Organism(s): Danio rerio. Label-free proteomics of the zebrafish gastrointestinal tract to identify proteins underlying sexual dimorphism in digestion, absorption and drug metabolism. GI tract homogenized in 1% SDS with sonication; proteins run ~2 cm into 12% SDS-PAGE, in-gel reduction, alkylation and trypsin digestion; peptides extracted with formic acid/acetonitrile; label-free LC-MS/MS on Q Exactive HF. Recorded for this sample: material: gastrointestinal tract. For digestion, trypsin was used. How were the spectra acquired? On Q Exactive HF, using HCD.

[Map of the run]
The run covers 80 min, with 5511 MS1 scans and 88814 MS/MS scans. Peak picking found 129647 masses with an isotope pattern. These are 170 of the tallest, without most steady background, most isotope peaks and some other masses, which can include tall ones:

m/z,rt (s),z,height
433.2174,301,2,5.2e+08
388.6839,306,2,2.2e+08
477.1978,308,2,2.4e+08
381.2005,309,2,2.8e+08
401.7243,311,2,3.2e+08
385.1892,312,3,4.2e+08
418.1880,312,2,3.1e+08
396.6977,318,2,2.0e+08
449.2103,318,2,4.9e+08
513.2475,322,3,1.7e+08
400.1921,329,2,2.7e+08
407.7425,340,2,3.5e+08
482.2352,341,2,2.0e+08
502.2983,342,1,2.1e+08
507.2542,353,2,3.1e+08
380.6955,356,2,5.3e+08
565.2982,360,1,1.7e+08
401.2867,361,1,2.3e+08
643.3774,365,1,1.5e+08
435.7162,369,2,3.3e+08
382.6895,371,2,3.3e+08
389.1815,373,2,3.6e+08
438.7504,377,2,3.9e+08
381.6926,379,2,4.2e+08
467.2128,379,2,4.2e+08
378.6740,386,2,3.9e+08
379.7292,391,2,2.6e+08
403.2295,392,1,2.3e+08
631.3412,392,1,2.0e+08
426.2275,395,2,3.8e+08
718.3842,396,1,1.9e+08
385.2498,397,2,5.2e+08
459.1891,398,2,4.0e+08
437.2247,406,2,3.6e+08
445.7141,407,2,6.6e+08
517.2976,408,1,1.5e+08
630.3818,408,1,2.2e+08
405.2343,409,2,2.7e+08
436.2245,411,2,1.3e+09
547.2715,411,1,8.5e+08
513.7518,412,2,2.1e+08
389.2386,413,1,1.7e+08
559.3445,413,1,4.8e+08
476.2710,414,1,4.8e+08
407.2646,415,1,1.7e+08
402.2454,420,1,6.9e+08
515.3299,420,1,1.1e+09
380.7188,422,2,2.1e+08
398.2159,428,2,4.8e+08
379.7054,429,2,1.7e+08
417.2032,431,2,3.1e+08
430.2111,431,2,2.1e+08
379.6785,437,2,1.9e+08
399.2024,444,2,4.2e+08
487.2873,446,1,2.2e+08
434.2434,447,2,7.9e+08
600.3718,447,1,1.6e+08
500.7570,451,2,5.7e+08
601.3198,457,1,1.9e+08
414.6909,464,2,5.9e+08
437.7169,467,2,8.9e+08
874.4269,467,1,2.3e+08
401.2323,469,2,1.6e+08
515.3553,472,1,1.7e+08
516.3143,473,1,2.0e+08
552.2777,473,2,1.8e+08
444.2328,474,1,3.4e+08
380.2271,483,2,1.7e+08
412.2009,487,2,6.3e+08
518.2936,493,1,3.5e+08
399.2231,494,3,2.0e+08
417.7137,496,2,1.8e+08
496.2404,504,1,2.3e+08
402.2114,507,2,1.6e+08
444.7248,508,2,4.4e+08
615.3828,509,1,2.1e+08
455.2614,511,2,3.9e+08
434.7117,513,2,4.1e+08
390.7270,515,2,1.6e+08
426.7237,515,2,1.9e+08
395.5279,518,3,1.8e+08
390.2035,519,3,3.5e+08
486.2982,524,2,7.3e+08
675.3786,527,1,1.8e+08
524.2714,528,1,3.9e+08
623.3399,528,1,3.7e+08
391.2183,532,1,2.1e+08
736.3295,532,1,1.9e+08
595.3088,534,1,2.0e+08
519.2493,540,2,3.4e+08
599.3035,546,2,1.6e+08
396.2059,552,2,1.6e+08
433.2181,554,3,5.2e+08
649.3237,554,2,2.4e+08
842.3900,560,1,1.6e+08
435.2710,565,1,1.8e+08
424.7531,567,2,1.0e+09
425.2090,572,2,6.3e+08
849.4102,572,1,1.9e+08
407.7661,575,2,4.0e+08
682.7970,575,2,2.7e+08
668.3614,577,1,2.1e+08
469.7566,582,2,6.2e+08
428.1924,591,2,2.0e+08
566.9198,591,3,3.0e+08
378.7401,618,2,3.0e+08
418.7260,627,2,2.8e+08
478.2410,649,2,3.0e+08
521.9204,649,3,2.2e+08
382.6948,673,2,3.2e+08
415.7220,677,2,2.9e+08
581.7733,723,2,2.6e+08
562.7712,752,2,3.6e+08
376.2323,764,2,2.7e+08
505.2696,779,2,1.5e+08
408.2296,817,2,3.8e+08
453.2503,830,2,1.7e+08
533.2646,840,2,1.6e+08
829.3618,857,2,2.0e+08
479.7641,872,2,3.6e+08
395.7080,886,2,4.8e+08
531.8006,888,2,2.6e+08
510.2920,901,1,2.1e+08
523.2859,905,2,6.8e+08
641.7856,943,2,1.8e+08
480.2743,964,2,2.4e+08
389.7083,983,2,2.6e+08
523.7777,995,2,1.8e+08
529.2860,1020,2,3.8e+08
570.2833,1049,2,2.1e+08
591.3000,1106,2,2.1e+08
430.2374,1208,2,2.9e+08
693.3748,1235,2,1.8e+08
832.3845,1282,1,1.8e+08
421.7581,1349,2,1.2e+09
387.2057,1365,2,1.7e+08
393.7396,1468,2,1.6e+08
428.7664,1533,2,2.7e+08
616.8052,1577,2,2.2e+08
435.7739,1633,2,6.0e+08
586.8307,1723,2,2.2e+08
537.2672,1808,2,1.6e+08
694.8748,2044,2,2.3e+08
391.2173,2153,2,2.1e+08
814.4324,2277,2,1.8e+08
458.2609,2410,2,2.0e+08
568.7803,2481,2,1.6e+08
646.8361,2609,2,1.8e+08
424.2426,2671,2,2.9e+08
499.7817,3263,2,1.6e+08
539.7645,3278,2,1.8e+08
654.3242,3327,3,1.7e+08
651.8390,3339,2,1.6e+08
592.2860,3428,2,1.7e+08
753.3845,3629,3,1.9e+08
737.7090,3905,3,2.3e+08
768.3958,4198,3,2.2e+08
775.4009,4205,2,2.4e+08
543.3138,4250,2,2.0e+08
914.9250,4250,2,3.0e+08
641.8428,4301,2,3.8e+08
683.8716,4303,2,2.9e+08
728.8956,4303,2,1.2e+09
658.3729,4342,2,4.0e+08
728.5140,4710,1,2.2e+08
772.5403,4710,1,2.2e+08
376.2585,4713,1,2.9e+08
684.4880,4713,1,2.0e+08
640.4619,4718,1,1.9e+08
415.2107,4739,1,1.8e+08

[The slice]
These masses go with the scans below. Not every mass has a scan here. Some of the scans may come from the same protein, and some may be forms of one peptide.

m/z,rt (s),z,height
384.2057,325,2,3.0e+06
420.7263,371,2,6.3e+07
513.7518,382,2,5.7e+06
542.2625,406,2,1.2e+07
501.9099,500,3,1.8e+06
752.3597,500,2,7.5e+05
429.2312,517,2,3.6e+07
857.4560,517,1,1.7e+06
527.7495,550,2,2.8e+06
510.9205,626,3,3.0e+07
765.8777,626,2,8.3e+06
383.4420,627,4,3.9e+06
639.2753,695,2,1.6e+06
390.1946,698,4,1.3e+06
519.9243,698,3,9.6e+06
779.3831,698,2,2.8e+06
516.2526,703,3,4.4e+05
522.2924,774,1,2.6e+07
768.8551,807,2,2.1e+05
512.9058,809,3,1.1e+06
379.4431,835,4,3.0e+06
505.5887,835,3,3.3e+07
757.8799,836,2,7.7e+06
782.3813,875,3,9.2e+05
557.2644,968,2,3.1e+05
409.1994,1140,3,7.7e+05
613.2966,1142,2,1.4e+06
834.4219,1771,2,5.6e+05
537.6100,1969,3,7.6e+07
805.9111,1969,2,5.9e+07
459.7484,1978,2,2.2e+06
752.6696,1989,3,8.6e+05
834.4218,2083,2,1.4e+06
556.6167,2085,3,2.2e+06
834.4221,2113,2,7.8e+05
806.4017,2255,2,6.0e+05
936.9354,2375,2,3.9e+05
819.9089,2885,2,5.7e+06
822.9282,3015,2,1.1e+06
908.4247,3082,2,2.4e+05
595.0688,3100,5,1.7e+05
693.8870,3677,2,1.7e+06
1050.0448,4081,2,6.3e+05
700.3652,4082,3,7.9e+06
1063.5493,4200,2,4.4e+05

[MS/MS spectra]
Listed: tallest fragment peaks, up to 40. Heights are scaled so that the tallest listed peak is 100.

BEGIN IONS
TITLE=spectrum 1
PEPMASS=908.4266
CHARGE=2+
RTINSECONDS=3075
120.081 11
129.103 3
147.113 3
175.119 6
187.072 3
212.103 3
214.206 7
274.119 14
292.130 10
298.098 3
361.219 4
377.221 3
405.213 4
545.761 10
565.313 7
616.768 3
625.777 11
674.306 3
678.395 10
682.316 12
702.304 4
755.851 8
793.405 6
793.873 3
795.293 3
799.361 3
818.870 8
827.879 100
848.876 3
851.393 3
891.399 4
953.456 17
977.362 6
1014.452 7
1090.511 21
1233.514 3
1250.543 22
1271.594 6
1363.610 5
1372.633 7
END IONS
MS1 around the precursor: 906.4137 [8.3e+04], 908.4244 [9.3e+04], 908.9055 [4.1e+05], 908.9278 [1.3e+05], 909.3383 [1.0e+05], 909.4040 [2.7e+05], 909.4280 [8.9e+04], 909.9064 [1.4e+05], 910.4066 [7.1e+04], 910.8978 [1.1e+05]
Best hit: GTGEVTGTVYFNQEGEK - probable
Source protein: Superoxide dismutase [Cu-Zn] (sod1, O73872)
Annotated peaks:
  120.081 Imm-F
  129.103 y1-H2O
  147.113 y1
  851.393 y7
  1014.452 y8
  1271.594 y11
  1372.633 y12

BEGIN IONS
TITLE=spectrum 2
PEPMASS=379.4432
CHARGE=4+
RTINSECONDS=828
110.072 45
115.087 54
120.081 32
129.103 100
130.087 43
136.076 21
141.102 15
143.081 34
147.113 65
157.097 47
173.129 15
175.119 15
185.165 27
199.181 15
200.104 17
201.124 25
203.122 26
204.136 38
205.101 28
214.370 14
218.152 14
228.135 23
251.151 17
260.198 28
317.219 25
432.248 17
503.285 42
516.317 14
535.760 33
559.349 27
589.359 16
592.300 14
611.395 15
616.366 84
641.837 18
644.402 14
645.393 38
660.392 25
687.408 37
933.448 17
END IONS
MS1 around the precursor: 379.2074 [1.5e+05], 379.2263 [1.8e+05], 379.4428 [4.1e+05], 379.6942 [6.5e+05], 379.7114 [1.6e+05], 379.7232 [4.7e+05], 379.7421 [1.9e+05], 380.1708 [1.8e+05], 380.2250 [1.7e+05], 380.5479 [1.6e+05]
Best hit: TMVIHEKEDDLGK - secure
Source protein: Superoxide dismutase [Cu-Zn] (sod1, O73872)
Annotated peaks:
  110.072 Imm-H
  129.103 y1-H2O
  130.087 y1-NH3
  147.113 y1
  204.136 y2
  205.101 a2
  317.219 y3
  432.248 y4
  535.760 y9++
  592.300 y10++
  641.837 y11++
  933.448 y8

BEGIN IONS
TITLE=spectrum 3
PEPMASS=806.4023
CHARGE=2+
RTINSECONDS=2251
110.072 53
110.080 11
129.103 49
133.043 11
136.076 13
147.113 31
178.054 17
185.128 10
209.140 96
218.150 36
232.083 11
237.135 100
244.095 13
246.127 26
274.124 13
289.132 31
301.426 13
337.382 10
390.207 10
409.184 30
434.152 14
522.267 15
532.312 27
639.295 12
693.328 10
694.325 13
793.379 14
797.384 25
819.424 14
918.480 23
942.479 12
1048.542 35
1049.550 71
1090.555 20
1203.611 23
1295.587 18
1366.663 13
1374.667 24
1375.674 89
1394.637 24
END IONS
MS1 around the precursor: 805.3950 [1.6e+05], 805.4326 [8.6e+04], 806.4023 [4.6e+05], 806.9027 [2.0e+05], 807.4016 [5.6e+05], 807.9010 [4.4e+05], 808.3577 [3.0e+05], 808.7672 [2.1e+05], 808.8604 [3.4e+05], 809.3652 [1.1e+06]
Best hit: HVGDLGN(deam)VTADASGVAK - probable
Source protein: Superoxide dismutase [Cu-Zn] (sod1, O73872)
Annotated peaks:
  110.072 Imm-H
  129.103 y1-H2O
  147.113 y1
  209.140 a2
  218.150 y2
  237.135 b2
  409.184 b4
  522.267 b5
  532.312 y6
  639.295 b14-H2O++
  694.325 b7
  793.379 b8
  797.384 p-H2O++
  819.424 y9
  918.480 y10
  1090.555 y12
  1203.611 y13
  1295.587 b14
  1366.663 a15
  1375.674 y15
  1394.637 b15

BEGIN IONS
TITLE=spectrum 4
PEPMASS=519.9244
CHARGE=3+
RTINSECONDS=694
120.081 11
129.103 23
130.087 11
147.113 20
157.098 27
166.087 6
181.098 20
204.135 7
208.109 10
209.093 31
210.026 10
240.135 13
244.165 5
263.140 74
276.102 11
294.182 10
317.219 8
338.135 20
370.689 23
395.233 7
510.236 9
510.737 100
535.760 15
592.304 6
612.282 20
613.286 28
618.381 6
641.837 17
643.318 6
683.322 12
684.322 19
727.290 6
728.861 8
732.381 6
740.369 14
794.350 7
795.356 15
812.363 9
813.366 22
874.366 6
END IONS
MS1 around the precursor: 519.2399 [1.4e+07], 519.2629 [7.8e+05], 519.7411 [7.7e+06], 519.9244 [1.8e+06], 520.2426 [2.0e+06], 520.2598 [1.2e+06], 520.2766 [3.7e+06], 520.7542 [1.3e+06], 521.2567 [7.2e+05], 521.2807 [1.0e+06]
Compared with scan 2, the neutral mass is about 43.01 Da heavier. The peaks in common include that scan's y1, y2, y3, y9++, y10++ and y11++.
Best hit: (carb)-TMVIHEKEDDLGK - favoured
Source protein: Superoxide dismutase [Cu-Zn] (sod1, O73872), if the peptide is right
Annotated peaks:
  129.103 y1-H2O
  130.087 y1-NH3
  147.113 y1
  204.135 y2
  276.102 b2
  317.219 y3
  535.760 y9++
  592.304 y10++
  641.837 y11++

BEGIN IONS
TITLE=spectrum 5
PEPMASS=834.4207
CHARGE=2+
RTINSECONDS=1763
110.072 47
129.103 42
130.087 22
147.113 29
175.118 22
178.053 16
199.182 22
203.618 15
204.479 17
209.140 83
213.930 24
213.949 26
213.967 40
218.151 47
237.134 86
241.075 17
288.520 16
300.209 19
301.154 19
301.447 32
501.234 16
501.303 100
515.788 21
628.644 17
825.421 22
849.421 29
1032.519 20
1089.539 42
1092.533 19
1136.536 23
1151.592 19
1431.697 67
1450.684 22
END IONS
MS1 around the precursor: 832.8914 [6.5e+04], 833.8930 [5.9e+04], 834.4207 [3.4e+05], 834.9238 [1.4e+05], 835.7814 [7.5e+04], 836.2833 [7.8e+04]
Best hit: HVGD(cam)LGNVTADASGVAK - uncertain
Source protein: Superoxide dismutase [Cu-Zn] (sod1, O73872), if the peptide is right
Annotated peaks:
  110.072 Imm-H
  129.103 y1-H2O
  130.087 y1-NH3
  147.113 y1
  209.140 a2
  218.151 y2
  237.134 b2
  825.421 p-H2O++
  849.421 b8
  1032.519 y11
  1089.539 y12
  1136.536 b11
  1431.697 y15
  1450.684 b15

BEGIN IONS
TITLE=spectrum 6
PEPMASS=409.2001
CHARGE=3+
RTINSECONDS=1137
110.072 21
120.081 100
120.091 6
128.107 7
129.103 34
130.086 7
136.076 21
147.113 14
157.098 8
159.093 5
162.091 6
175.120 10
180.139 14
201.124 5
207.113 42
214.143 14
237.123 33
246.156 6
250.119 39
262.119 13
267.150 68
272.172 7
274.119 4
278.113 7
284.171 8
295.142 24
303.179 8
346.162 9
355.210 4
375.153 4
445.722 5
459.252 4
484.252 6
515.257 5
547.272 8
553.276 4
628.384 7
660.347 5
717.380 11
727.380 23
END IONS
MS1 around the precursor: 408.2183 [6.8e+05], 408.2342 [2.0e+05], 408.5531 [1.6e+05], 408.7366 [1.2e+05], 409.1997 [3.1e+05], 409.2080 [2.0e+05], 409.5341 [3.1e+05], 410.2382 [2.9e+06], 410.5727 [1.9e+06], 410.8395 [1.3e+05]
Best hit: SFTYGSVEAHK - secure
Source protein: Dipeptidyl peptidase 3 (dpp3, Q6DI20)
Annotated peaks:
  110.072 Imm-H
  120.081 Imm-F
  129.103 y1-H2O
  130.086 y1-NH3
  136.076 Imm-Y
  147.113 y1
  207.113 a2
  284.171 y2
  355.210 y3
  445.722 y8++
  484.252 y4
  727.380 y7

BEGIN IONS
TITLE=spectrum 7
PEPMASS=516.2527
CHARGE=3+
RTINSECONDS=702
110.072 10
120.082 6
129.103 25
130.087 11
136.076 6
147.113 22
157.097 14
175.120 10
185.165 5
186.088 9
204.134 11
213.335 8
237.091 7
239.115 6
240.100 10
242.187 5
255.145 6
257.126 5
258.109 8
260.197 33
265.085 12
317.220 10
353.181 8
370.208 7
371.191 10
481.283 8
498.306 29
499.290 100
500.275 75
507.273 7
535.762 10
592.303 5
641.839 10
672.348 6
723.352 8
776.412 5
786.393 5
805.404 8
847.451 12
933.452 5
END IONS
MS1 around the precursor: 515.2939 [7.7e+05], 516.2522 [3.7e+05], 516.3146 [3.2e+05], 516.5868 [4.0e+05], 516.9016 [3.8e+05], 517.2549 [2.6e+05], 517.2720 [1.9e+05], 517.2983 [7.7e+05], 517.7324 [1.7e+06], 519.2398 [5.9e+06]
Compared with scan 2, the neutral mass is about 31.99 Da heavier. Shared peaks include scan 2's y1, y2, y3, y8, y9++, y10++ and y11++.
Best hit: TM(diox)VIHEKEDDLGK - probable
Source protein: Superoxide dismutase [Cu-Zn] (sod1, O73872)
Annotated peaks:
  110.072 Imm-H
  129.103 y1-H2O
  130.087 y1-NH3
  147.113 y1
  204.134 y2
  237.091 a2
  265.085 b2
  317.220 y3
  535.762 y9++
  592.303 y10++
  641.839 y11++
  723.352 y12++
  786.393 y7-H2O
  933.452 y8

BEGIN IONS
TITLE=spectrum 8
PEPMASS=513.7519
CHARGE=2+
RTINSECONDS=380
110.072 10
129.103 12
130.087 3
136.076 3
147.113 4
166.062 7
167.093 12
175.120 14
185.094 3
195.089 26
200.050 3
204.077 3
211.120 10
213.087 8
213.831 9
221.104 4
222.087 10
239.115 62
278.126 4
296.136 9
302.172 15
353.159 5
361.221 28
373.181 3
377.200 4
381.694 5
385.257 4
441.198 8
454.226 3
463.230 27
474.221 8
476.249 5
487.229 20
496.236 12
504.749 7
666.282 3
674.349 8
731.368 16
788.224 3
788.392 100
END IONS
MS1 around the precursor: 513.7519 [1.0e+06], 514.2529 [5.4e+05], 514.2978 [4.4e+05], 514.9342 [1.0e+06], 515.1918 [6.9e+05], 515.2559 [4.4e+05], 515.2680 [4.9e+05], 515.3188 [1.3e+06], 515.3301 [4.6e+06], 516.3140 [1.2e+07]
Best hit: THGGPTDSVR - secure
Source protein: Superoxide dismutase [Cu-Zn] (sod1, O73872)
Annotated peaks:
  110.072 Imm-H
  167.093 HG-CO internal
  175.120 y1
  195.089 HG internal
  211.120 a2
  221.104 b2-H2O
  239.115 b2
  278.126 b3-H2O
  296.136 b3
  353.159 b4
  361.221 y3
  454.226 y9-H2O++
  463.230 y9++
  476.249 y4
  504.749 p-H2O++
  666.282 b7
  674.349 y6
  731.368 y7
  788.392 y8

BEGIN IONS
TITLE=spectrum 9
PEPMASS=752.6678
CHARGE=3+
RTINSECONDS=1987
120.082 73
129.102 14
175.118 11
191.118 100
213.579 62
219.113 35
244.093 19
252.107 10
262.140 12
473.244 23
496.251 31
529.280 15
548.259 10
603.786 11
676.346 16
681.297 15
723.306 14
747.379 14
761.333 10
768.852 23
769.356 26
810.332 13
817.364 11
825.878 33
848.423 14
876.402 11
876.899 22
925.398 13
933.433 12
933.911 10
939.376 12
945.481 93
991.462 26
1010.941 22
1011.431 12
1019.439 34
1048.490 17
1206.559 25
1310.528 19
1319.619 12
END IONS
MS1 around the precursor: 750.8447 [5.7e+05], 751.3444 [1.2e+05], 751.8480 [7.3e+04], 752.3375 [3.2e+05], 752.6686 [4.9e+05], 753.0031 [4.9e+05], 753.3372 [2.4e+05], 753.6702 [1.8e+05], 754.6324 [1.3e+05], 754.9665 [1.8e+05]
Best hit: AFGDNTNGC(cam)ISAGPHFNPHDK - secure
Source protein: Superoxide dismutase [Cu-Zn] (sod1, O73872)
Annotated peaks:
  120.082 Imm-F
  129.102 y1-H2O
  191.118 a2
  219.113 b2
  262.140 y2
  496.251 y4
  603.786 y11++
  768.852 y14++
  769.356 y14++ 13C
  817.364 y15-NH3++
  825.878 y15++
  876.402 y16++
  876.899 y16++ 13C
  933.433 y17++
  991.462 y8
  1010.941 y19-NH3++
  1019.439 y19++
  1048.490 y9
  1206.559 y11

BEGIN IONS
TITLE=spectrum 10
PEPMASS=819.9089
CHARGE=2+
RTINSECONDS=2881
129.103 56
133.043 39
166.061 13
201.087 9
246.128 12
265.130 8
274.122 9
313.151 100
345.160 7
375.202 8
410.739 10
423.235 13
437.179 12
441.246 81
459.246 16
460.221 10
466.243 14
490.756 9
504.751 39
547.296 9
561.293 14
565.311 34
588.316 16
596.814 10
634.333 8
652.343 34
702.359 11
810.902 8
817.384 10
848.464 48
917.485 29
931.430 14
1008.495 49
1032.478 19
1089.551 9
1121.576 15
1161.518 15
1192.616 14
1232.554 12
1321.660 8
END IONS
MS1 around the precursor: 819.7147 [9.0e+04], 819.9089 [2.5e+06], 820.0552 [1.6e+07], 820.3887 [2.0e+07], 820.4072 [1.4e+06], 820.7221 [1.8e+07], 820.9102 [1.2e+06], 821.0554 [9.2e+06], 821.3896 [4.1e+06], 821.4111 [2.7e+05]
Best hit: (fo)-HVGDLGNVTADASGVAK - uncertain
Source protein: Superoxide dismutase [Cu-Zn] (sod1, O73872), if the peptide is right
Annotated peaks:
  129.103 y1-H2O
  166.061 b1
  265.130 b2
  437.179 b4
  810.902 p-H2O++
  1089.551 y12
  1161.518 b12-NH3

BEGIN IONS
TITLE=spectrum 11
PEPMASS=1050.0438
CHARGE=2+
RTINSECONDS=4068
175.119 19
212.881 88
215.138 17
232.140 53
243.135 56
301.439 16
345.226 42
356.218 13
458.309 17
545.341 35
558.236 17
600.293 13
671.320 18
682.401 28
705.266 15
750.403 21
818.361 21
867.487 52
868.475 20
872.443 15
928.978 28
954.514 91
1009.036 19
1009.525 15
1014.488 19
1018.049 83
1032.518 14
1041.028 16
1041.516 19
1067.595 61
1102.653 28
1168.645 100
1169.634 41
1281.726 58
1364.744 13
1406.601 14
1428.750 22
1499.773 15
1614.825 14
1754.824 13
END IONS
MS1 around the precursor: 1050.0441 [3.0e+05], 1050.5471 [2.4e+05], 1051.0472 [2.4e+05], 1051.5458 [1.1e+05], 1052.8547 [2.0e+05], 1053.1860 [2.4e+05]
Best hit: IEIEDAM(ox)LTLSGQHSIIGR - secure
Source protein: Superoxide dismutase [Cu-Zn] (sod1, O73872)
Annotated peaks:
  175.119 y1
  215.138 a2
  232.140 y2
  243.135 b2
  345.226 y3
  356.218 b3
  458.309 y4
  545.341 y5
  600.293 b5
  671.320 b6
  682.401 y6
  750.403 y14++
  818.361 b7
  867.487 y8
  872.443 y16++
  928.978 y17++
  954.514 y9
  1014.488 b9-H2O
  1018.049 p-CH4SO++
  1041.028 p-H2O++
  1067.595 y10
  1168.645 y11
  1281.726 y12
  1428.750 y13
  1614.825 y15

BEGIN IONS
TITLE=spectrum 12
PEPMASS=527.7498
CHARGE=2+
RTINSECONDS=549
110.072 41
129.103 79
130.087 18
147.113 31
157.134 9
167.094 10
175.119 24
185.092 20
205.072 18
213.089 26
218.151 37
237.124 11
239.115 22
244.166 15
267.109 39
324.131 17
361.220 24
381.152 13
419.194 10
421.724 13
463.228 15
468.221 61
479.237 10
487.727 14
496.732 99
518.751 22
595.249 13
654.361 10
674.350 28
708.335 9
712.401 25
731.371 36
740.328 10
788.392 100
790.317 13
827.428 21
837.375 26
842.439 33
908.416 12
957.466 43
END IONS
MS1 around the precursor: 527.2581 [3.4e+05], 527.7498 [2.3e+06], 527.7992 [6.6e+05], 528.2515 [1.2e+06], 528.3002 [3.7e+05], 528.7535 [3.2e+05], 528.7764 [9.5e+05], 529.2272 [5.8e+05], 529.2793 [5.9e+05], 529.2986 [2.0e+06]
Compared with scan 8, the neutral mass is about 28.00 Da heavier. The peaks in common include scan 8's y1, y3, y6, y7, y8 and y9++. Shifted by that mass: that scan's b2 to 267.109, b3 to 324.131, b4 to 381.152.
Best hit: (fo)-THGGPTDSVR - favoured; or T(fo)HGGPTDSVR - outside chance
The site of the modification is ambiguous.
Source protein: Superoxide dismutase [Cu-Zn] (sod1, O73872)
Annotated peaks for the leading candidate:
  110.072 Imm-H
  175.119 y1
  239.115 a2
  267.109 b2
  324.131 b3
  361.220 y3
  381.152 b4
  463.228 y9++
  518.751 p-H2O++
  674.350 y6
  731.371 y7
  788.392 y8
  908.416 y9-NH3

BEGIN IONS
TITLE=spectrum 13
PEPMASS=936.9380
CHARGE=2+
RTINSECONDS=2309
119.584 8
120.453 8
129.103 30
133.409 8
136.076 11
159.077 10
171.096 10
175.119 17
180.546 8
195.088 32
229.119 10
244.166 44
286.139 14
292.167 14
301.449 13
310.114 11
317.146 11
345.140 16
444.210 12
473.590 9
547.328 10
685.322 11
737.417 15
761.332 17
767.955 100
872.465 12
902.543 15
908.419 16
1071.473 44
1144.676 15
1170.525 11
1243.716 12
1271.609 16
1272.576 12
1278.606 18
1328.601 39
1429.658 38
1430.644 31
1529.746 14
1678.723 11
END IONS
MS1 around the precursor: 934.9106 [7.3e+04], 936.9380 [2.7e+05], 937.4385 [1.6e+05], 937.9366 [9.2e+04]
Best hit: GTGEVTGTVYFNQEGE(cam)K - uncertain; or GTGEVTGTVYFNQE(cam)GEK - outside chance
The site of the modification is ambiguous.
Source protein: Superoxide dismutase [Cu-Zn] (sod1, O73872), if the peptide is right
Annotated peaks for the leading candidate:
  129.103 y1-H2O
  136.076 Imm-Y
  159.077 b2
  286.139 GEV internal
  317.146 a4
  345.140 b4
  444.210 b5
  685.322 b8-H2O
  761.332 y6
  908.419 y7
  1071.473 y8
  1170.525 y9
  1271.609 y10
  1328.601 y11
  1429.658 y12

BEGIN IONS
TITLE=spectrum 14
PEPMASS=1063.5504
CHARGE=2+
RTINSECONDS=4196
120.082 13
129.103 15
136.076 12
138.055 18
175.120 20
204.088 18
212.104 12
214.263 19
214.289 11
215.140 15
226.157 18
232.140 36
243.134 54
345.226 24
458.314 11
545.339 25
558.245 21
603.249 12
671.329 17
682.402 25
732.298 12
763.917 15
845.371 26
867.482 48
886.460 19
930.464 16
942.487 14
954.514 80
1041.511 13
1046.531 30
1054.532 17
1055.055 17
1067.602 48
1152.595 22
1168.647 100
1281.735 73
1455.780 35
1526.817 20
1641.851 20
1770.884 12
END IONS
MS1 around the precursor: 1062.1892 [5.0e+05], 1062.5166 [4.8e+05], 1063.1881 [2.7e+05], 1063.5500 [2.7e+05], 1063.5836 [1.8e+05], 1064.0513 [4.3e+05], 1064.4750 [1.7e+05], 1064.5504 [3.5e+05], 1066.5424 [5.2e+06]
Best hit: no confident match

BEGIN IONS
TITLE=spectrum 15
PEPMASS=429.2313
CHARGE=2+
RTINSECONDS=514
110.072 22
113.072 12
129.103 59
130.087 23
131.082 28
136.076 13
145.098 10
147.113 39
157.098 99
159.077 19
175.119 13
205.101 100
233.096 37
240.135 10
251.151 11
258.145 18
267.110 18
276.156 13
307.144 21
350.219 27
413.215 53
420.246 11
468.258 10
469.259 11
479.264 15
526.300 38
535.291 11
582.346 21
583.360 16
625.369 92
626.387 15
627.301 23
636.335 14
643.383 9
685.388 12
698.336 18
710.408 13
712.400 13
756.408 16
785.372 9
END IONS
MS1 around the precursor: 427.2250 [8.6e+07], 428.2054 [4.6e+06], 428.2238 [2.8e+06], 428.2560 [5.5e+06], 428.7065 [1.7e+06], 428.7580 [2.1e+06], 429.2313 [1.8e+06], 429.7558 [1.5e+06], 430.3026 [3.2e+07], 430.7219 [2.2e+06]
Best hit: TMVIHEK - secure
Source protein: Superoxide dismutase [Cu-Zn] (sod1, O73872)
Annotated peaks:
  110.072 Imm-H
  129.103 y1-H2O
  130.087 y1-NH3
  147.113 y1
  205.101 a2
  233.096 b2
  251.151 IH internal
  258.145 y2-H2O
  267.110 HE internal
  276.156 y2
  350.219 VIH internal
  413.215 y3
  479.264 VIHE internal
  526.300 y4
  625.369 y5
  756.408 y6

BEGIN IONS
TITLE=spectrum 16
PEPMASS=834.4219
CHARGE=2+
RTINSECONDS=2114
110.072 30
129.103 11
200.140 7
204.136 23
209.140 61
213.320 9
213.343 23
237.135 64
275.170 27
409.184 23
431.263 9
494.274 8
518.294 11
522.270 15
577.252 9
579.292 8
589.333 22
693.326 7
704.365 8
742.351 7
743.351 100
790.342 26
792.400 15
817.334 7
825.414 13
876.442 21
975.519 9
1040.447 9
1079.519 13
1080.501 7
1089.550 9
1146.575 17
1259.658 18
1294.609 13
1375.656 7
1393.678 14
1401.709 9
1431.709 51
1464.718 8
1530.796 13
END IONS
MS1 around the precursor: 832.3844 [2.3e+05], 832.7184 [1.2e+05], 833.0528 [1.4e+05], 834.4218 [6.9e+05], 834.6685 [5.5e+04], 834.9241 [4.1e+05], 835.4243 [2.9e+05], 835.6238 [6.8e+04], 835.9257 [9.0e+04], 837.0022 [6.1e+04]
Best hit: unidentified

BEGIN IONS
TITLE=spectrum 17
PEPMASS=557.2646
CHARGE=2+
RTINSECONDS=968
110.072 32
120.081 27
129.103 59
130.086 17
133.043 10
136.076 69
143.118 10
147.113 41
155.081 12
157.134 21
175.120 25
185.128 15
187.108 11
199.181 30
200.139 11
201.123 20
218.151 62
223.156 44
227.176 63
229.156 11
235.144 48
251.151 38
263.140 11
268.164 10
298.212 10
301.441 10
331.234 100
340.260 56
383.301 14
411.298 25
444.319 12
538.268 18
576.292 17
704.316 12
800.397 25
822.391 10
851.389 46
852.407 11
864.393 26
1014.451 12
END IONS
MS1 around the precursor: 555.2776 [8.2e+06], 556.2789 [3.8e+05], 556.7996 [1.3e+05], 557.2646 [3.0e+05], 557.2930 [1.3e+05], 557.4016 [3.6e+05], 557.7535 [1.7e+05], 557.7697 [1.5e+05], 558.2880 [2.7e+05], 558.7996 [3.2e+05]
Relative to scan 1, the neutral mass is about 702.32 Da lighter. Shared peaks include that scan's y1, y7 and y8.
Best hit: VYFNQEGEK - secure
Source protein: Superoxide dismutase [Cu-Zn] (sod1, O73872)
Annotated peaks:
  120.081 Imm-F
  129.103 y1-H2O
  130.086 y1-NH3
  136.076 Imm-Y
  147.113 y1
  235.144 a2
  263.140 b2
  704.316 y6
  851.389 y7
  1014.451 y8

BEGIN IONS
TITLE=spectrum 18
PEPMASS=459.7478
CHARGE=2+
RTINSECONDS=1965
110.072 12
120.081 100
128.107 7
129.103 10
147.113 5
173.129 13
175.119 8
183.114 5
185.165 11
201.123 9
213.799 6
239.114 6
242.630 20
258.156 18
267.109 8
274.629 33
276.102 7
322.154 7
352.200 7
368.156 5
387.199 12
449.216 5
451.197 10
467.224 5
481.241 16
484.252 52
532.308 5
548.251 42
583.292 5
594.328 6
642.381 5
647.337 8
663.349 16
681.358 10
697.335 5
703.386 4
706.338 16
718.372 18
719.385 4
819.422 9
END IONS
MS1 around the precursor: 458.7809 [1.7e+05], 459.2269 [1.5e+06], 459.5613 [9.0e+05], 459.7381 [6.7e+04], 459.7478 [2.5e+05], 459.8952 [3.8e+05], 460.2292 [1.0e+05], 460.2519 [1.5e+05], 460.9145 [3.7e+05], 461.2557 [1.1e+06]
Relative to scan 3, the neutral mass is about 693.31 Da lighter. Shared peaks include that scan's y1, y6 and y9.
Best hit: VTADASGVAK - probable
Source protein: Superoxide dismutase [Cu-Zn] (sod1, O73872)
Annotated peaks:
  129.103 y1-H2O
  147.113 y1
  173.129 a2
  183.114 b2-H2O
  201.123 b2
  532.308 y6
  647.337 y7
  718.372 y8
  819.422 y9

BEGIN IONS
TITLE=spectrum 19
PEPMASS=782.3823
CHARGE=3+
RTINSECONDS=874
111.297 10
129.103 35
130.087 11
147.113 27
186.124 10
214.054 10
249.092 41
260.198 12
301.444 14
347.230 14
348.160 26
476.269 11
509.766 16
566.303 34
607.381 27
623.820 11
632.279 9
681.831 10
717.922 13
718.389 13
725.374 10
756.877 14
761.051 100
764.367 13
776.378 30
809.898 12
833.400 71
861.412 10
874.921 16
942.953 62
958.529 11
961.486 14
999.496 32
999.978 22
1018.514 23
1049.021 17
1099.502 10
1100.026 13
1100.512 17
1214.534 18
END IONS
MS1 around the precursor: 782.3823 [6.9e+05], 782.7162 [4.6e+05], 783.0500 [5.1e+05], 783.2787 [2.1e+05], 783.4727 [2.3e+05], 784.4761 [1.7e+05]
Best hit: TM(ox)VIHEKEDDLGKGGNEESLK - secure
Source protein: Superoxide dismutase [Cu-Zn] (sod1, O73872)
Annotated peaks:
  129.103 y1-H2O
  130.087 y1-NH3
  147.113 y1
  186.124 GK internal
  249.092 b2
  260.198 y2
  347.230 y3
  348.160 b3
  476.269 y4
  509.766 y10++
  566.303 y11++
  623.820 y12++
  756.877 b13++
  761.051 p-CH4SO+++
  776.378 y7
  809.898 y15++
  833.400 y8
  942.953 y17++
  961.486 y9
  999.496 y18++
  1018.514 y10
  1049.021 y19++
  1099.502 b9
  1100.026 b20++
  1214.534 b10

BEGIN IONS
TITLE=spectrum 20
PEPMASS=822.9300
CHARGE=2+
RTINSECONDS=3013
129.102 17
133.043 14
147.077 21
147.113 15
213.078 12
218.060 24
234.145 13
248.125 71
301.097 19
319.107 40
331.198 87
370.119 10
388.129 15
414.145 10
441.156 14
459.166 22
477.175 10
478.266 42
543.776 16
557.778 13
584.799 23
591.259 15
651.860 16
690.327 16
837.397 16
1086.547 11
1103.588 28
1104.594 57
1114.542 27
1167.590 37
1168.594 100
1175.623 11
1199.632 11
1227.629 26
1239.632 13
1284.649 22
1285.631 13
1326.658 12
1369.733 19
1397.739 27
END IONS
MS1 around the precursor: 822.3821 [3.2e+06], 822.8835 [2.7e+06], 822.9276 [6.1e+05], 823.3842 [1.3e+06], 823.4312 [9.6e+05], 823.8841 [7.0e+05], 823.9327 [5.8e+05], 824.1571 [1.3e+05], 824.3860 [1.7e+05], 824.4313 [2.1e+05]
Best hit: TGNAGGRLAC(cam)GVIGITQ - probable
Source protein: Superoxide dismutase [Cu-Zn] (sod1, O73872)
Annotated peaks:
  133.043 Imm-C(cam)
  147.077 y1
  248.125 y2
  557.778 b12++
  1086.547 a12
  1114.542 b12
  1199.632 a13
  1227.629 b13
  1284.649 b14
  1369.733 a15
  1397.739 b15
Another precursor seems to contribute: C(cam)GTSAPFM(ox)QAVFPSK/2 at m/z 822.38, with y1 147.113, b2 218.060, y2 234.145, b3 319.107, y3 331.198, b5 477.175, y4 478.266, y10 1167.590

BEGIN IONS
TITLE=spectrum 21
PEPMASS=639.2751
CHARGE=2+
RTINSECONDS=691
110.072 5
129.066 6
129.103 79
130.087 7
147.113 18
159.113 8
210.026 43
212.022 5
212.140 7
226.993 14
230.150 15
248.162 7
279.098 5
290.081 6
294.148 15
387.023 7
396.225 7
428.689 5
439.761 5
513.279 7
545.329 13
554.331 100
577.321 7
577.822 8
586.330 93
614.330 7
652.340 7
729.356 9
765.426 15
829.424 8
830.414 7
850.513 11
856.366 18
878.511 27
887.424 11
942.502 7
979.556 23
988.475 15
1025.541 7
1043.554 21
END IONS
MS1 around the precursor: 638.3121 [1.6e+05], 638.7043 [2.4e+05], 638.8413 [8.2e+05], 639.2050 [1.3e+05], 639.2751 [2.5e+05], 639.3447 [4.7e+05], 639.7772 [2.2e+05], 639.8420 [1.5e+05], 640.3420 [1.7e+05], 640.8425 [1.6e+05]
Best hit: EC(cam)TGTDGRPDAV - probable
Source protein: Dipeptidyl peptidase 3 (dpp3, Q6DI20)
Annotated peaks:
  290.081 b2
  614.330 y6
  729.356 y7
  830.414 y8
  887.424 y9
  988.475 y10

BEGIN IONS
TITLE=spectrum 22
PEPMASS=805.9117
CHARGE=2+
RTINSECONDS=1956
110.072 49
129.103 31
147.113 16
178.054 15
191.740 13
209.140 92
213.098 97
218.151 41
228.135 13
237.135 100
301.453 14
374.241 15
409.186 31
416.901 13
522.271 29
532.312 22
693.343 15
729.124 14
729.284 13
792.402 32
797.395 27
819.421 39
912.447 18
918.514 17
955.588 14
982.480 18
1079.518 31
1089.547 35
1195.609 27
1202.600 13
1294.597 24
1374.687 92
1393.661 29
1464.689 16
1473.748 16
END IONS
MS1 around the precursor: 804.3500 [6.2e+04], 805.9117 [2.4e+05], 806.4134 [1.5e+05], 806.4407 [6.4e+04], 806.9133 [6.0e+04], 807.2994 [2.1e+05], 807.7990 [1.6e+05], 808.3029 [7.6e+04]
Compared with scan 3, the neutral mass is about 0.98 Da lighter. Shared peaks include that scan's b2, b4, b5, y1, y2, y6 and y9. Shifted by that mass: scan 3's b7 to 693.343, b8 to 792.402, b14 to 1294.597, b15 to 1393.661, y15 to 1374.687.
Best hit: HVGDLGNVTADASGVAK - secure
Source protein: Superoxide dismutase [Cu-Zn] (sod1, O73872)
Annotated peaks:
  110.072 Imm-H
  129.103 y1-H2O
  147.113 y1
  209.140 a2
  218.151 y2
  228.135 GVA internal
  237.135 b2
  374.241 y4
  409.186 b4
  522.271 b5
  532.312 y6
  693.343 b7
  792.402 b8
  797.395 p-NH3++
  819.421 y9
  1079.518 b11
  1089.547 y12
  1294.597 b14
  1374.687 y15
  1393.661 b15
  1464.689 b16
  1473.748 y16

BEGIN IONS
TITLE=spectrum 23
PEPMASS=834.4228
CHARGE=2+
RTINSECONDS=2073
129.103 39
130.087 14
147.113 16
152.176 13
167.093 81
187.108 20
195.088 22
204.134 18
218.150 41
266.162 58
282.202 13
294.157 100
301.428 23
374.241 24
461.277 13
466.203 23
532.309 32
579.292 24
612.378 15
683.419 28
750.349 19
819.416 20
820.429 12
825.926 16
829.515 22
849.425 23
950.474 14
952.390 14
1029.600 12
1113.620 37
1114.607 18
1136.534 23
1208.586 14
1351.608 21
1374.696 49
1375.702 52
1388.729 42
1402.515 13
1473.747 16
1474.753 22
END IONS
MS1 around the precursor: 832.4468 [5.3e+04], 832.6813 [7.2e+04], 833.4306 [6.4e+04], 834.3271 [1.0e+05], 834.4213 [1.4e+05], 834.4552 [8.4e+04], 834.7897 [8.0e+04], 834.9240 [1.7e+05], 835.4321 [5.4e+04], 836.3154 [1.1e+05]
Compared with scan 22, this peptide measures about 57.02 Da heavier. The peaks in common include that scan's y1, y2, y4, y6, y9, y15 and y16. Moved by the same mass: scan 22's b2 to 294.157, b4 to 466.203, b5 to 579.292, b7 to 750.349, b8 to 849.425.
Best hit: H(cam)VGDLGNVTADASGVAK - probable
Source protein: Superoxide dismutase [Cu-Zn] (sod1, O73872)
Annotated peaks:
  129.103 y1-H2O
  130.087 y1-NH3
  147.113 y1
  167.093 a1
  218.150 y2
  266.162 a2
  294.157 b2
  374.241 y4
  461.277 y5
  466.203 b4
  532.309 y6
  579.292 b5
  750.349 b7
  819.416 y9
  849.425 b8
  950.474 b9
  1136.534 b11
  1351.608 b14
  1374.696 y15
  1375.702 y15 13C
  1473.747 y16
  1474.753 y16 13C

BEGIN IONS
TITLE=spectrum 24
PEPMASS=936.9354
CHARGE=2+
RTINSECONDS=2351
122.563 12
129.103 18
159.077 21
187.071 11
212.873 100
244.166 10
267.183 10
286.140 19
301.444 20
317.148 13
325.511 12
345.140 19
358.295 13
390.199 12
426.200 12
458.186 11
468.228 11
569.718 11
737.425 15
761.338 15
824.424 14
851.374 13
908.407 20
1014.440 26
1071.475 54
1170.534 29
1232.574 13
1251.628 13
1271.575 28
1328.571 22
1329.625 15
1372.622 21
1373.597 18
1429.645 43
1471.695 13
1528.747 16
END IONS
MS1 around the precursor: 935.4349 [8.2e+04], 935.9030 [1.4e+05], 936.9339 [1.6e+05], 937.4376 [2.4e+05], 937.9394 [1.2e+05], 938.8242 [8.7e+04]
Relative to scan 1, this peptide measures about 57.02 Da heavier. Shifted by that mass: that scan's y7 to 908.407, y8 to 1071.475, y12 to 1429.645.
Best hit: GTGEVTGTVYFNQEGE(cam)K - favoured
Source protein: Superoxide dismutase [Cu-Zn] (sod1, O73872), if the peptide is right
Annotated peaks:
  129.103 y1-H2O
  159.077 b2
  286.140 GEV internal
  345.140 b4
  390.199 y3
  426.200 b5-H2O
  761.338 y6
  908.407 y7
  1071.475 y8
  1170.534 y9
  1271.575 y10
  1429.645 y12
  1528.747 y13

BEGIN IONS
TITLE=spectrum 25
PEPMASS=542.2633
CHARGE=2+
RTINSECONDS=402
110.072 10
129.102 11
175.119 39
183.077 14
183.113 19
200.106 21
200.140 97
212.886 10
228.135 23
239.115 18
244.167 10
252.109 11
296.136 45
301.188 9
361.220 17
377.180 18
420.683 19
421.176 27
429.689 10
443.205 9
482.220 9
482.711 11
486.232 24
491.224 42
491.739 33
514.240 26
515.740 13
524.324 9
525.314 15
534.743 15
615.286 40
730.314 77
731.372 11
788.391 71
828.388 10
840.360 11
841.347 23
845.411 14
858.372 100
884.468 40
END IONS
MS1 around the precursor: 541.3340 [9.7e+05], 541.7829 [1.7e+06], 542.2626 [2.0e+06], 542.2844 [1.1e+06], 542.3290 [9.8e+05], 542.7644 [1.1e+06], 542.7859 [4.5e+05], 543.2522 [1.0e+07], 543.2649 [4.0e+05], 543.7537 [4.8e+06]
Best hit: no confident match

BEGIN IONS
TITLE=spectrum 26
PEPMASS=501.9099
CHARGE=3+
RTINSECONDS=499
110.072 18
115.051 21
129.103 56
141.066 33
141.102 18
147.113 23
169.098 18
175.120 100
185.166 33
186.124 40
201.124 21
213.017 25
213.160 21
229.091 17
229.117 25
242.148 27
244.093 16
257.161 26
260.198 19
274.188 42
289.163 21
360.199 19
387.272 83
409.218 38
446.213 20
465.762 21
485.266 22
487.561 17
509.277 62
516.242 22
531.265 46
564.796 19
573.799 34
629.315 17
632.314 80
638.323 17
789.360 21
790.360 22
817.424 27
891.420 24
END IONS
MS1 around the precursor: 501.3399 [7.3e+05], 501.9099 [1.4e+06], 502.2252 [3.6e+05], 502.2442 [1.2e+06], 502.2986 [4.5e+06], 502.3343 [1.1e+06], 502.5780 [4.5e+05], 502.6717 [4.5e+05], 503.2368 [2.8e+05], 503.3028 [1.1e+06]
Best hit: GGNEESLK(cam)TGNAGGR - probable
Source protein: Superoxide dismutase [Cu-Zn] (sod1, O73872)
Annotated peaks:
  115.051 b2
  175.120 y1
  201.124 SL internal
  229.091 b3
  244.093 NE internal
  289.163 y3
  360.199 y4
  409.218 y8++
  465.762 y9++
  509.277 y10++
  531.265 y6
  564.796 y11-H2O++
  573.799 y11++
  629.315 y12-H2O++
  632.314 y7
  638.323 y12++
  817.424 y8

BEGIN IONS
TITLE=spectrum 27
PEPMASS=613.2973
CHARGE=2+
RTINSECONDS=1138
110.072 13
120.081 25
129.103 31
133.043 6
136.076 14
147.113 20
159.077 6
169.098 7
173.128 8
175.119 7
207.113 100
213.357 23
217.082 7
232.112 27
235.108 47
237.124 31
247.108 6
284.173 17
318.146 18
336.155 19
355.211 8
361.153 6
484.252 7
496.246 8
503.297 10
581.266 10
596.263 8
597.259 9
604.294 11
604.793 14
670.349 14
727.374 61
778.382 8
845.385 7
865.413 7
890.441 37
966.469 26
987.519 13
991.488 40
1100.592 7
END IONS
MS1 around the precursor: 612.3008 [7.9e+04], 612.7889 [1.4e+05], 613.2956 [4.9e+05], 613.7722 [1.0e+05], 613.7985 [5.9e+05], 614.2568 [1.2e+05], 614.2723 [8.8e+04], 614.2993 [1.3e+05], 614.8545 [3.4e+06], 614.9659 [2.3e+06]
The same neutral mass as scan 6, in a different charge state and at about the same time. Recurring here: that scan's y1, y2, y3, y4 and y7.
Best hit: SFTYGSVEAHK - secure
Source protein: Dipeptidyl peptidase 3 (dpp3, Q6DI20)
Annotated peaks:
  110.072 Imm-H
  120.081 Imm-F
  129.103 y1-H2O
  136.076 Imm-Y
  147.113 y1
  207.113 a2
  235.108 b2
  284.173 y2
  318.146 b3-H2O
  336.155 b3
  355.211 y3
  484.252 y4
  496.246 y9++
  604.294 p-H2O++
  604.793 p-H2O++ 13C
  670.349 y6
  727.374 y7
  890.441 y8
  991.488 y9

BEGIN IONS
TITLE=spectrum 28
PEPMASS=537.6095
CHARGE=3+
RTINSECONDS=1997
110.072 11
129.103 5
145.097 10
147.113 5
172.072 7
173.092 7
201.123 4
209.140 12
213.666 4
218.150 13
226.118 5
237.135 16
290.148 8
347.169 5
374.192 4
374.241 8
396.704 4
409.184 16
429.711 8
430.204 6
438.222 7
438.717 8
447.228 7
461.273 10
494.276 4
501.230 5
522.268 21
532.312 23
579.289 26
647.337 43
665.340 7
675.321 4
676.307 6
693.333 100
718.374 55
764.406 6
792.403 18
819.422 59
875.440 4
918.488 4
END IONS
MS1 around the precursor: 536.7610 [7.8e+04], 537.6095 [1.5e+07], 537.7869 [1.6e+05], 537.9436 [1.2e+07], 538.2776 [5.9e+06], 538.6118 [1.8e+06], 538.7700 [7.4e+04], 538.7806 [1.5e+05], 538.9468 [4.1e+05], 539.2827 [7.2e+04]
Same neutral mass as scan 22, in a different charge state. Recurring here: scan 22's b5, b7, b8, y1, y2, y4, y6 and y9.
Best hit: HVGDLGNVTADASGVAK - secure
Source protein: Superoxide dismutase [Cu-Zn] (sod1, O73872)
Annotated peaks:
  110.072 Imm-H
  129.103 y1-H2O
  145.097 TA-CO internal
  147.113 y1
  172.072 GN internal
  173.092 TA internal
  201.123 y2-NH3
  209.140 a2
  218.150 y2
  237.135 b2
  290.148 b6++
  347.169 b7++
  374.241 y4
  396.704 b8++
  409.184 b4
  438.222 b9-H2O++
  438.717 b9-NH3++
  447.228 b9++
  461.273 y5
  494.276 a5
  522.268 b5
  532.312 y6
  579.289 b6
  647.337 y7
  665.340 a7
  675.321 b7-H2O
  676.307 b7-NH3
  693.333 b7
  718.374 y8
  764.406 a8
  792.403 b8
  819.422 y9
  875.440 b9-H2O
  918.488 y10

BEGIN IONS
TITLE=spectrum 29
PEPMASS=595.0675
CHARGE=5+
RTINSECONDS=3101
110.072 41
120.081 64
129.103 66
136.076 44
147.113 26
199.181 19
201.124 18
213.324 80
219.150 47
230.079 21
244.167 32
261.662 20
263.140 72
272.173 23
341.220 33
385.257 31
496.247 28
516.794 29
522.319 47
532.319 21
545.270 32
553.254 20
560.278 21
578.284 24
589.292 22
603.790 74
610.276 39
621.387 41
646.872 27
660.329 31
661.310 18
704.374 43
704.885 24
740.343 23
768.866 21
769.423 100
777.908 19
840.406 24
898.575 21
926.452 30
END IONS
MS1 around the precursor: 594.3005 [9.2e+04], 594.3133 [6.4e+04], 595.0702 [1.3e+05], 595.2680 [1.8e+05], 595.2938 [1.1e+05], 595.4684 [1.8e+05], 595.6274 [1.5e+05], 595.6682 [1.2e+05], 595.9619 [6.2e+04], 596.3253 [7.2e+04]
Against scan 9, the neutral mass is about 715.32 Da heavier. Recurring here: scan 9's y4, y11++ and y14++.
Best hit: HGFHVHAFGDNTN(deam)GC(cam)ISAGPHFNPHDK - probable
Source protein: Superoxide dismutase [Cu-Zn] (sod1, O73872)
Annotated peaks:
  110.072 Imm-H
  120.081 Imm-F
  129.103 y1-H2O
  147.113 y1
  496.247 y4
  553.254 b10++
  560.278 y10++
  578.284 b5
  603.790 y11++
  610.276 b11++
  660.329 y12++
  740.343 y13++
  768.866 y14++

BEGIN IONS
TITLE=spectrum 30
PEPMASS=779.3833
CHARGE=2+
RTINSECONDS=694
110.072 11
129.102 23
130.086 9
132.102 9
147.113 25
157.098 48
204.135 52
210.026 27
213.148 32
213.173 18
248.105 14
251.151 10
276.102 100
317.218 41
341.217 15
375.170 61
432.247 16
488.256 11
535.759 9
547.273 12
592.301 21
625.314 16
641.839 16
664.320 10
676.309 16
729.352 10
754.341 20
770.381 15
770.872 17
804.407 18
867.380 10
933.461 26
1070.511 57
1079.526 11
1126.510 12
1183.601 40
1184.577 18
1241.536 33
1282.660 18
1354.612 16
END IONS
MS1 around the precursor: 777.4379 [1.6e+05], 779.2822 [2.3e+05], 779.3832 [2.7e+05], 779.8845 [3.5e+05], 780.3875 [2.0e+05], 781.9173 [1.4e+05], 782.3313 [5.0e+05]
Against scan 2, the neutral mass is about 43.01 Da heavier. Shared peaks include that scan's y1, y2, y3, y4, y8, y9++, y10++ and y11++.
Best hit: (carb)-TMVIHEKEDDLGK - probable
Source protein: Superoxide dismutase [Cu-Zn] (sod1, O73872)
Annotated peaks:
  110.072 Imm-H
  129.102 y1-H2O
  130.086 y1-NH3
  147.113 y1
  204.135 y2
  248.105 a2
  251.151 IH internal
  276.102 b2
  317.218 y3
  375.170 b3
  432.247 y4
  488.256 b4
  535.759 y9++
  547.273 y5
  592.301 y10++
  625.314 b5
  641.839 y11++
  676.309 y6
  754.341 b6
  770.381 p-H2O++
  770.872 p-NH3++
  804.407 y7
  933.461 y8
  1070.511 y9
  1126.510 b9
  1183.601 y10
  1241.536 b10
  1282.660 y11
  1354.612 b11

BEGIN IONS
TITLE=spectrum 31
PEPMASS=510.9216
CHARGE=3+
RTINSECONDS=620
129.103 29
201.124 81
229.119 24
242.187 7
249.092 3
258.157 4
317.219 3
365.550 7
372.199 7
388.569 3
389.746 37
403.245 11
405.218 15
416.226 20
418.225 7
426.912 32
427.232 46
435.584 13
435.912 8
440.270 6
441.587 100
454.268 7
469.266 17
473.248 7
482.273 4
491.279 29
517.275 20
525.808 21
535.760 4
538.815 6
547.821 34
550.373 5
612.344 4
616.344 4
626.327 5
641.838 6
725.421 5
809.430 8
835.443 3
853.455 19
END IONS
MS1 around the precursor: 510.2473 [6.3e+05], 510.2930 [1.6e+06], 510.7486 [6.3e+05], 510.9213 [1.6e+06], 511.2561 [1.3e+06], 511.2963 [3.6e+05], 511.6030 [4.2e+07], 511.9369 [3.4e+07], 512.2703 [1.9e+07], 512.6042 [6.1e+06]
Relative to scan 2, the neutral mass is about 16.00 Da heavier. The peaks in common include scan 2's y3, y9++ and y11++.
Best hit: TM(ox)VIHEKEDDLGK - probable
Source protein: Superoxide dismutase [Cu-Zn] (sod1, O73872)
Annotated peaks:
  129.103 y1-H2O
  249.092 b2
  317.219 y3
  535.760 y9++
  641.838 y11++

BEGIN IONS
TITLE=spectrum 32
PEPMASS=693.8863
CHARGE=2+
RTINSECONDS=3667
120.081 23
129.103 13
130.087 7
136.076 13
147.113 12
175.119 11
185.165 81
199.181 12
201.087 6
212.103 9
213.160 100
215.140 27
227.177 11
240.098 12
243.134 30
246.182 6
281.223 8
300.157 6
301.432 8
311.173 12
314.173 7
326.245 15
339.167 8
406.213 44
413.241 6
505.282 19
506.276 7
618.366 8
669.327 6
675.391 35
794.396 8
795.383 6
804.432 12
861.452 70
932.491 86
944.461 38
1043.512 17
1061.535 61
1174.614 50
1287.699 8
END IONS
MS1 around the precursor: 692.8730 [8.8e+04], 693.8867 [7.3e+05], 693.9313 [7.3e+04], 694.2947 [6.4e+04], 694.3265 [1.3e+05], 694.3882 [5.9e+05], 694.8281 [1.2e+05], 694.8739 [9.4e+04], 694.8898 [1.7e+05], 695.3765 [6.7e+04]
Best hit: VLLEAGEGLVC(cam)VK - secure
Source protein: Dipeptidyl peptidase 3 (dpp3, Q6DI20)
Annotated peaks:
  129.103 y1-H2O
  130.087 y1-NH3
  147.113 y1
  185.165 a2
  199.181 LL-CO internal
  201.087 EA internal
  213.160 b2
  215.140 LE-CO internal
  227.177 LL internal
  243.134 LE internal
  246.182 y2
  300.157 EGL internal
  314.173 LEA internal
  326.245 b3
  406.213 y3
  505.282 y4
  618.366 y5
  675.391 y6
  804.432 y7
  861.452 y8
  932.491 y9
  1043.512 y10-H2O
  1061.535 y10
  1174.614 y11
  1287.699 y12

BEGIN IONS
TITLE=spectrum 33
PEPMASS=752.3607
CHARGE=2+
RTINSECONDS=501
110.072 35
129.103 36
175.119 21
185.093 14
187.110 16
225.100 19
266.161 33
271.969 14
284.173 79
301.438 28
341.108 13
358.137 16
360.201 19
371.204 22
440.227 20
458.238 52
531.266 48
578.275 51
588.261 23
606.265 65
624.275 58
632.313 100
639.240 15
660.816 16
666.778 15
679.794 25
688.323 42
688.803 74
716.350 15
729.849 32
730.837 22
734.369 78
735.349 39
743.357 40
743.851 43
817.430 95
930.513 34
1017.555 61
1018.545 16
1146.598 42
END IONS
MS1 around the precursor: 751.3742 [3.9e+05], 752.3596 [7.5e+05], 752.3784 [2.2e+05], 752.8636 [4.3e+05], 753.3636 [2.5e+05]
Same neutral mass as scan 26, at another charge and at about the same time. The peaks in common include that scan's y1, y4, y6, y7 and y8.
Best hit: GGNEESLK(cam)TGNAGGR - probable
Source protein: Superoxide dismutase [Cu-Zn] (sod1, O73872)
Annotated peaks:
  175.119 y1
  341.108 b4-NH3
  358.137 b4
  360.201 y4
  458.238 K(cam)TGN internal
  531.266 y6
  632.313 y7
  743.357 p-H2O++
  743.851 p-NH3++
  817.430 y8
  930.513 y9
  1017.555 y10
  1146.598 y11

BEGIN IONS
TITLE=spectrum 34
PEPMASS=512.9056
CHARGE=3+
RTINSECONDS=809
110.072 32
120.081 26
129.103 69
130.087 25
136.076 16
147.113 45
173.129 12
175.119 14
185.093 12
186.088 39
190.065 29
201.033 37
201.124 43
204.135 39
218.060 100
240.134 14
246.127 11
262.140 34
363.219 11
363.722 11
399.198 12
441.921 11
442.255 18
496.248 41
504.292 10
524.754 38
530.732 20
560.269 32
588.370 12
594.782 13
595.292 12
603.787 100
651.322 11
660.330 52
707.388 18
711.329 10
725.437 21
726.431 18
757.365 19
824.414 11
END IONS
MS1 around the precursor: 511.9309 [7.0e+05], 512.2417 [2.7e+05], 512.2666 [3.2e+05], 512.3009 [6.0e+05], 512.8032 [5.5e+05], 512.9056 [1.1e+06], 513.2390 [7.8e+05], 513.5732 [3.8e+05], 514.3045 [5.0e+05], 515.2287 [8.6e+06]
Against scan 9, this peptide measures about 719.29 Da lighter. Shared peaks include that scan's y2, y4 and y11++.
Best hit: GC(cam)ISAGPHFNPHDK - secure
Source protein: Superoxide dismutase [Cu-Zn] (sod1, O73872)
Annotated peaks:
  110.072 Imm-H
  120.081 Imm-F
  129.103 y1-H2O
  130.087 y1-NH3
  147.113 y1
  173.129 IS-CO internal
  190.065 a2
  201.124 IS internal
  218.060 b2
  262.140 y2
  399.198 y3
  496.248 y4
  524.754 y9++
  560.269 y10++
  594.782 y11-H2O++
  603.787 y11++
  651.322 y12-H2O++
  660.330 y12++
  757.365 y6

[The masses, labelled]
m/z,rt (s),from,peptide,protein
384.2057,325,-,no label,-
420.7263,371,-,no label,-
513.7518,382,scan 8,THGGPTDSVR,sod1
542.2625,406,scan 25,no label,-
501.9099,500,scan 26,GGNEESLK(cam)TGNAGGR,sod1
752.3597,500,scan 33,GGNEESLK(cam)TGNAGGR,sod1
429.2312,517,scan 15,TMVIHEK,sod1
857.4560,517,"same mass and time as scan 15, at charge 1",TMVIHEK,sod1
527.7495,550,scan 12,(fo)-THGGPTDSVR (site uncertain),sod1
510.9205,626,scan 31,TM(ox)VIHEKEDDLGK,sod1
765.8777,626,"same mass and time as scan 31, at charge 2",TM(ox)VIHEKEDDLGK,sod1
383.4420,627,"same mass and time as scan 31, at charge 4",TM(ox)VIHEKEDDLGK,sod1
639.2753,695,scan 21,EC(cam)TGTDGRPDAV,dpp3
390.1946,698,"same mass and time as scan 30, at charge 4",(carb)-TMVIHEKEDDLGK,sod1
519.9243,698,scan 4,(carb)-TMVIHEKEDDLGK (uncertain),"sod1, if the peptide is right"
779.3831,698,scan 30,(carb)-TMVIHEKEDDLGK,sod1
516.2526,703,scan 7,TM(diox)VIHEKEDDLGK,sod1
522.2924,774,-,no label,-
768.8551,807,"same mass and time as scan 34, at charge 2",GC(cam)ISAGPHFNPHDK,sod1
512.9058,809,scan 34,GC(cam)ISAGPHFNPHDK,sod1
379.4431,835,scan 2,TMVIHEKEDDLGK,sod1
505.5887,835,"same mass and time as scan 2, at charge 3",TMVIHEKEDDLGK,sod1
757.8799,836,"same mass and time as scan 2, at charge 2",TMVIHEKEDDLGK,sod1
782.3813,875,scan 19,TM(ox)VIHEKEDDLGKGGNEESLK,sod1
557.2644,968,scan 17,VYFNQEGEK,sod1
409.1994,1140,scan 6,SFTYGSVEAHK,dpp3
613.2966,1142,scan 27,SFTYGSVEAHK,dpp3
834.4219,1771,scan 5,HVGD(cam)LGNVTADASGVAK (only a guess),"sod1, if the peptide is right"
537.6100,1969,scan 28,HVGDLGNVTADASGVAK,sod1
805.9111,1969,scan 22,HVGDLGNVTADASGVAK,sod1
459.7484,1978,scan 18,VTADASGVAK,sod1
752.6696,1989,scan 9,AFGDNTNGC(cam)ISAGPHFNPHDK,sod1
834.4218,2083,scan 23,H(cam)VGDLGNVTADASGVAK,sod1
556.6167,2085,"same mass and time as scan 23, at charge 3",H(cam)VGDLGNVTADASGVAK,sod1
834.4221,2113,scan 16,no label,-
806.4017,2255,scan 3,HVGDLGN(deam)VTADASGVAK,sod1
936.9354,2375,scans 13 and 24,GTGEVTGTVYFNQEGE(cam)K (uncertain),"sod1, if the peptide is right"
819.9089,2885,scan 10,(fo)-HVGDLGNVTADASGVAK (only a guess),"sod1, if the peptide is right"
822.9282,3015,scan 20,TGNAGGRLAC(cam)GVIGITQ,sod1
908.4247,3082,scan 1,GTGEVTGTVYFNQEGEK,sod1
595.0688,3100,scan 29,HGFHVHAFGDNTN(deam)GC(cam)ISAGPHFNPHDK,sod1
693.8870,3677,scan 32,VLLEAGEGLVC(cam)VK,dpp3
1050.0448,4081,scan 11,IEIEDAM(ox)LTLSGQHSIIGR,sod1
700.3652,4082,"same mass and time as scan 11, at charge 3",IEIEDAM(ox)LTLSGQHSIIGR,sod1
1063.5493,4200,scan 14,no label,-

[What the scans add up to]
- Scans 1, 2, 3, 7, 8, 9, 11, 12, 15, 17, 18, 19, 20, 22, 23, 26, 28, 29, 30, 31, 33 and 34: 14 peptides of Superoxide dismutase [Cu-Zn] (sod1, O73872). These scans cover residues 11-27 and 44-154 of its 154 residues. Scans 4, 5, 10, 13 and 24 may belong here too.
- Scans 6, 21, 27 and 32: 3 peptides of Dipeptidyl peptidase 3 (dpp3, Q6DI20). These scans cover residues 284-294 and 578-602 of its 727 residues.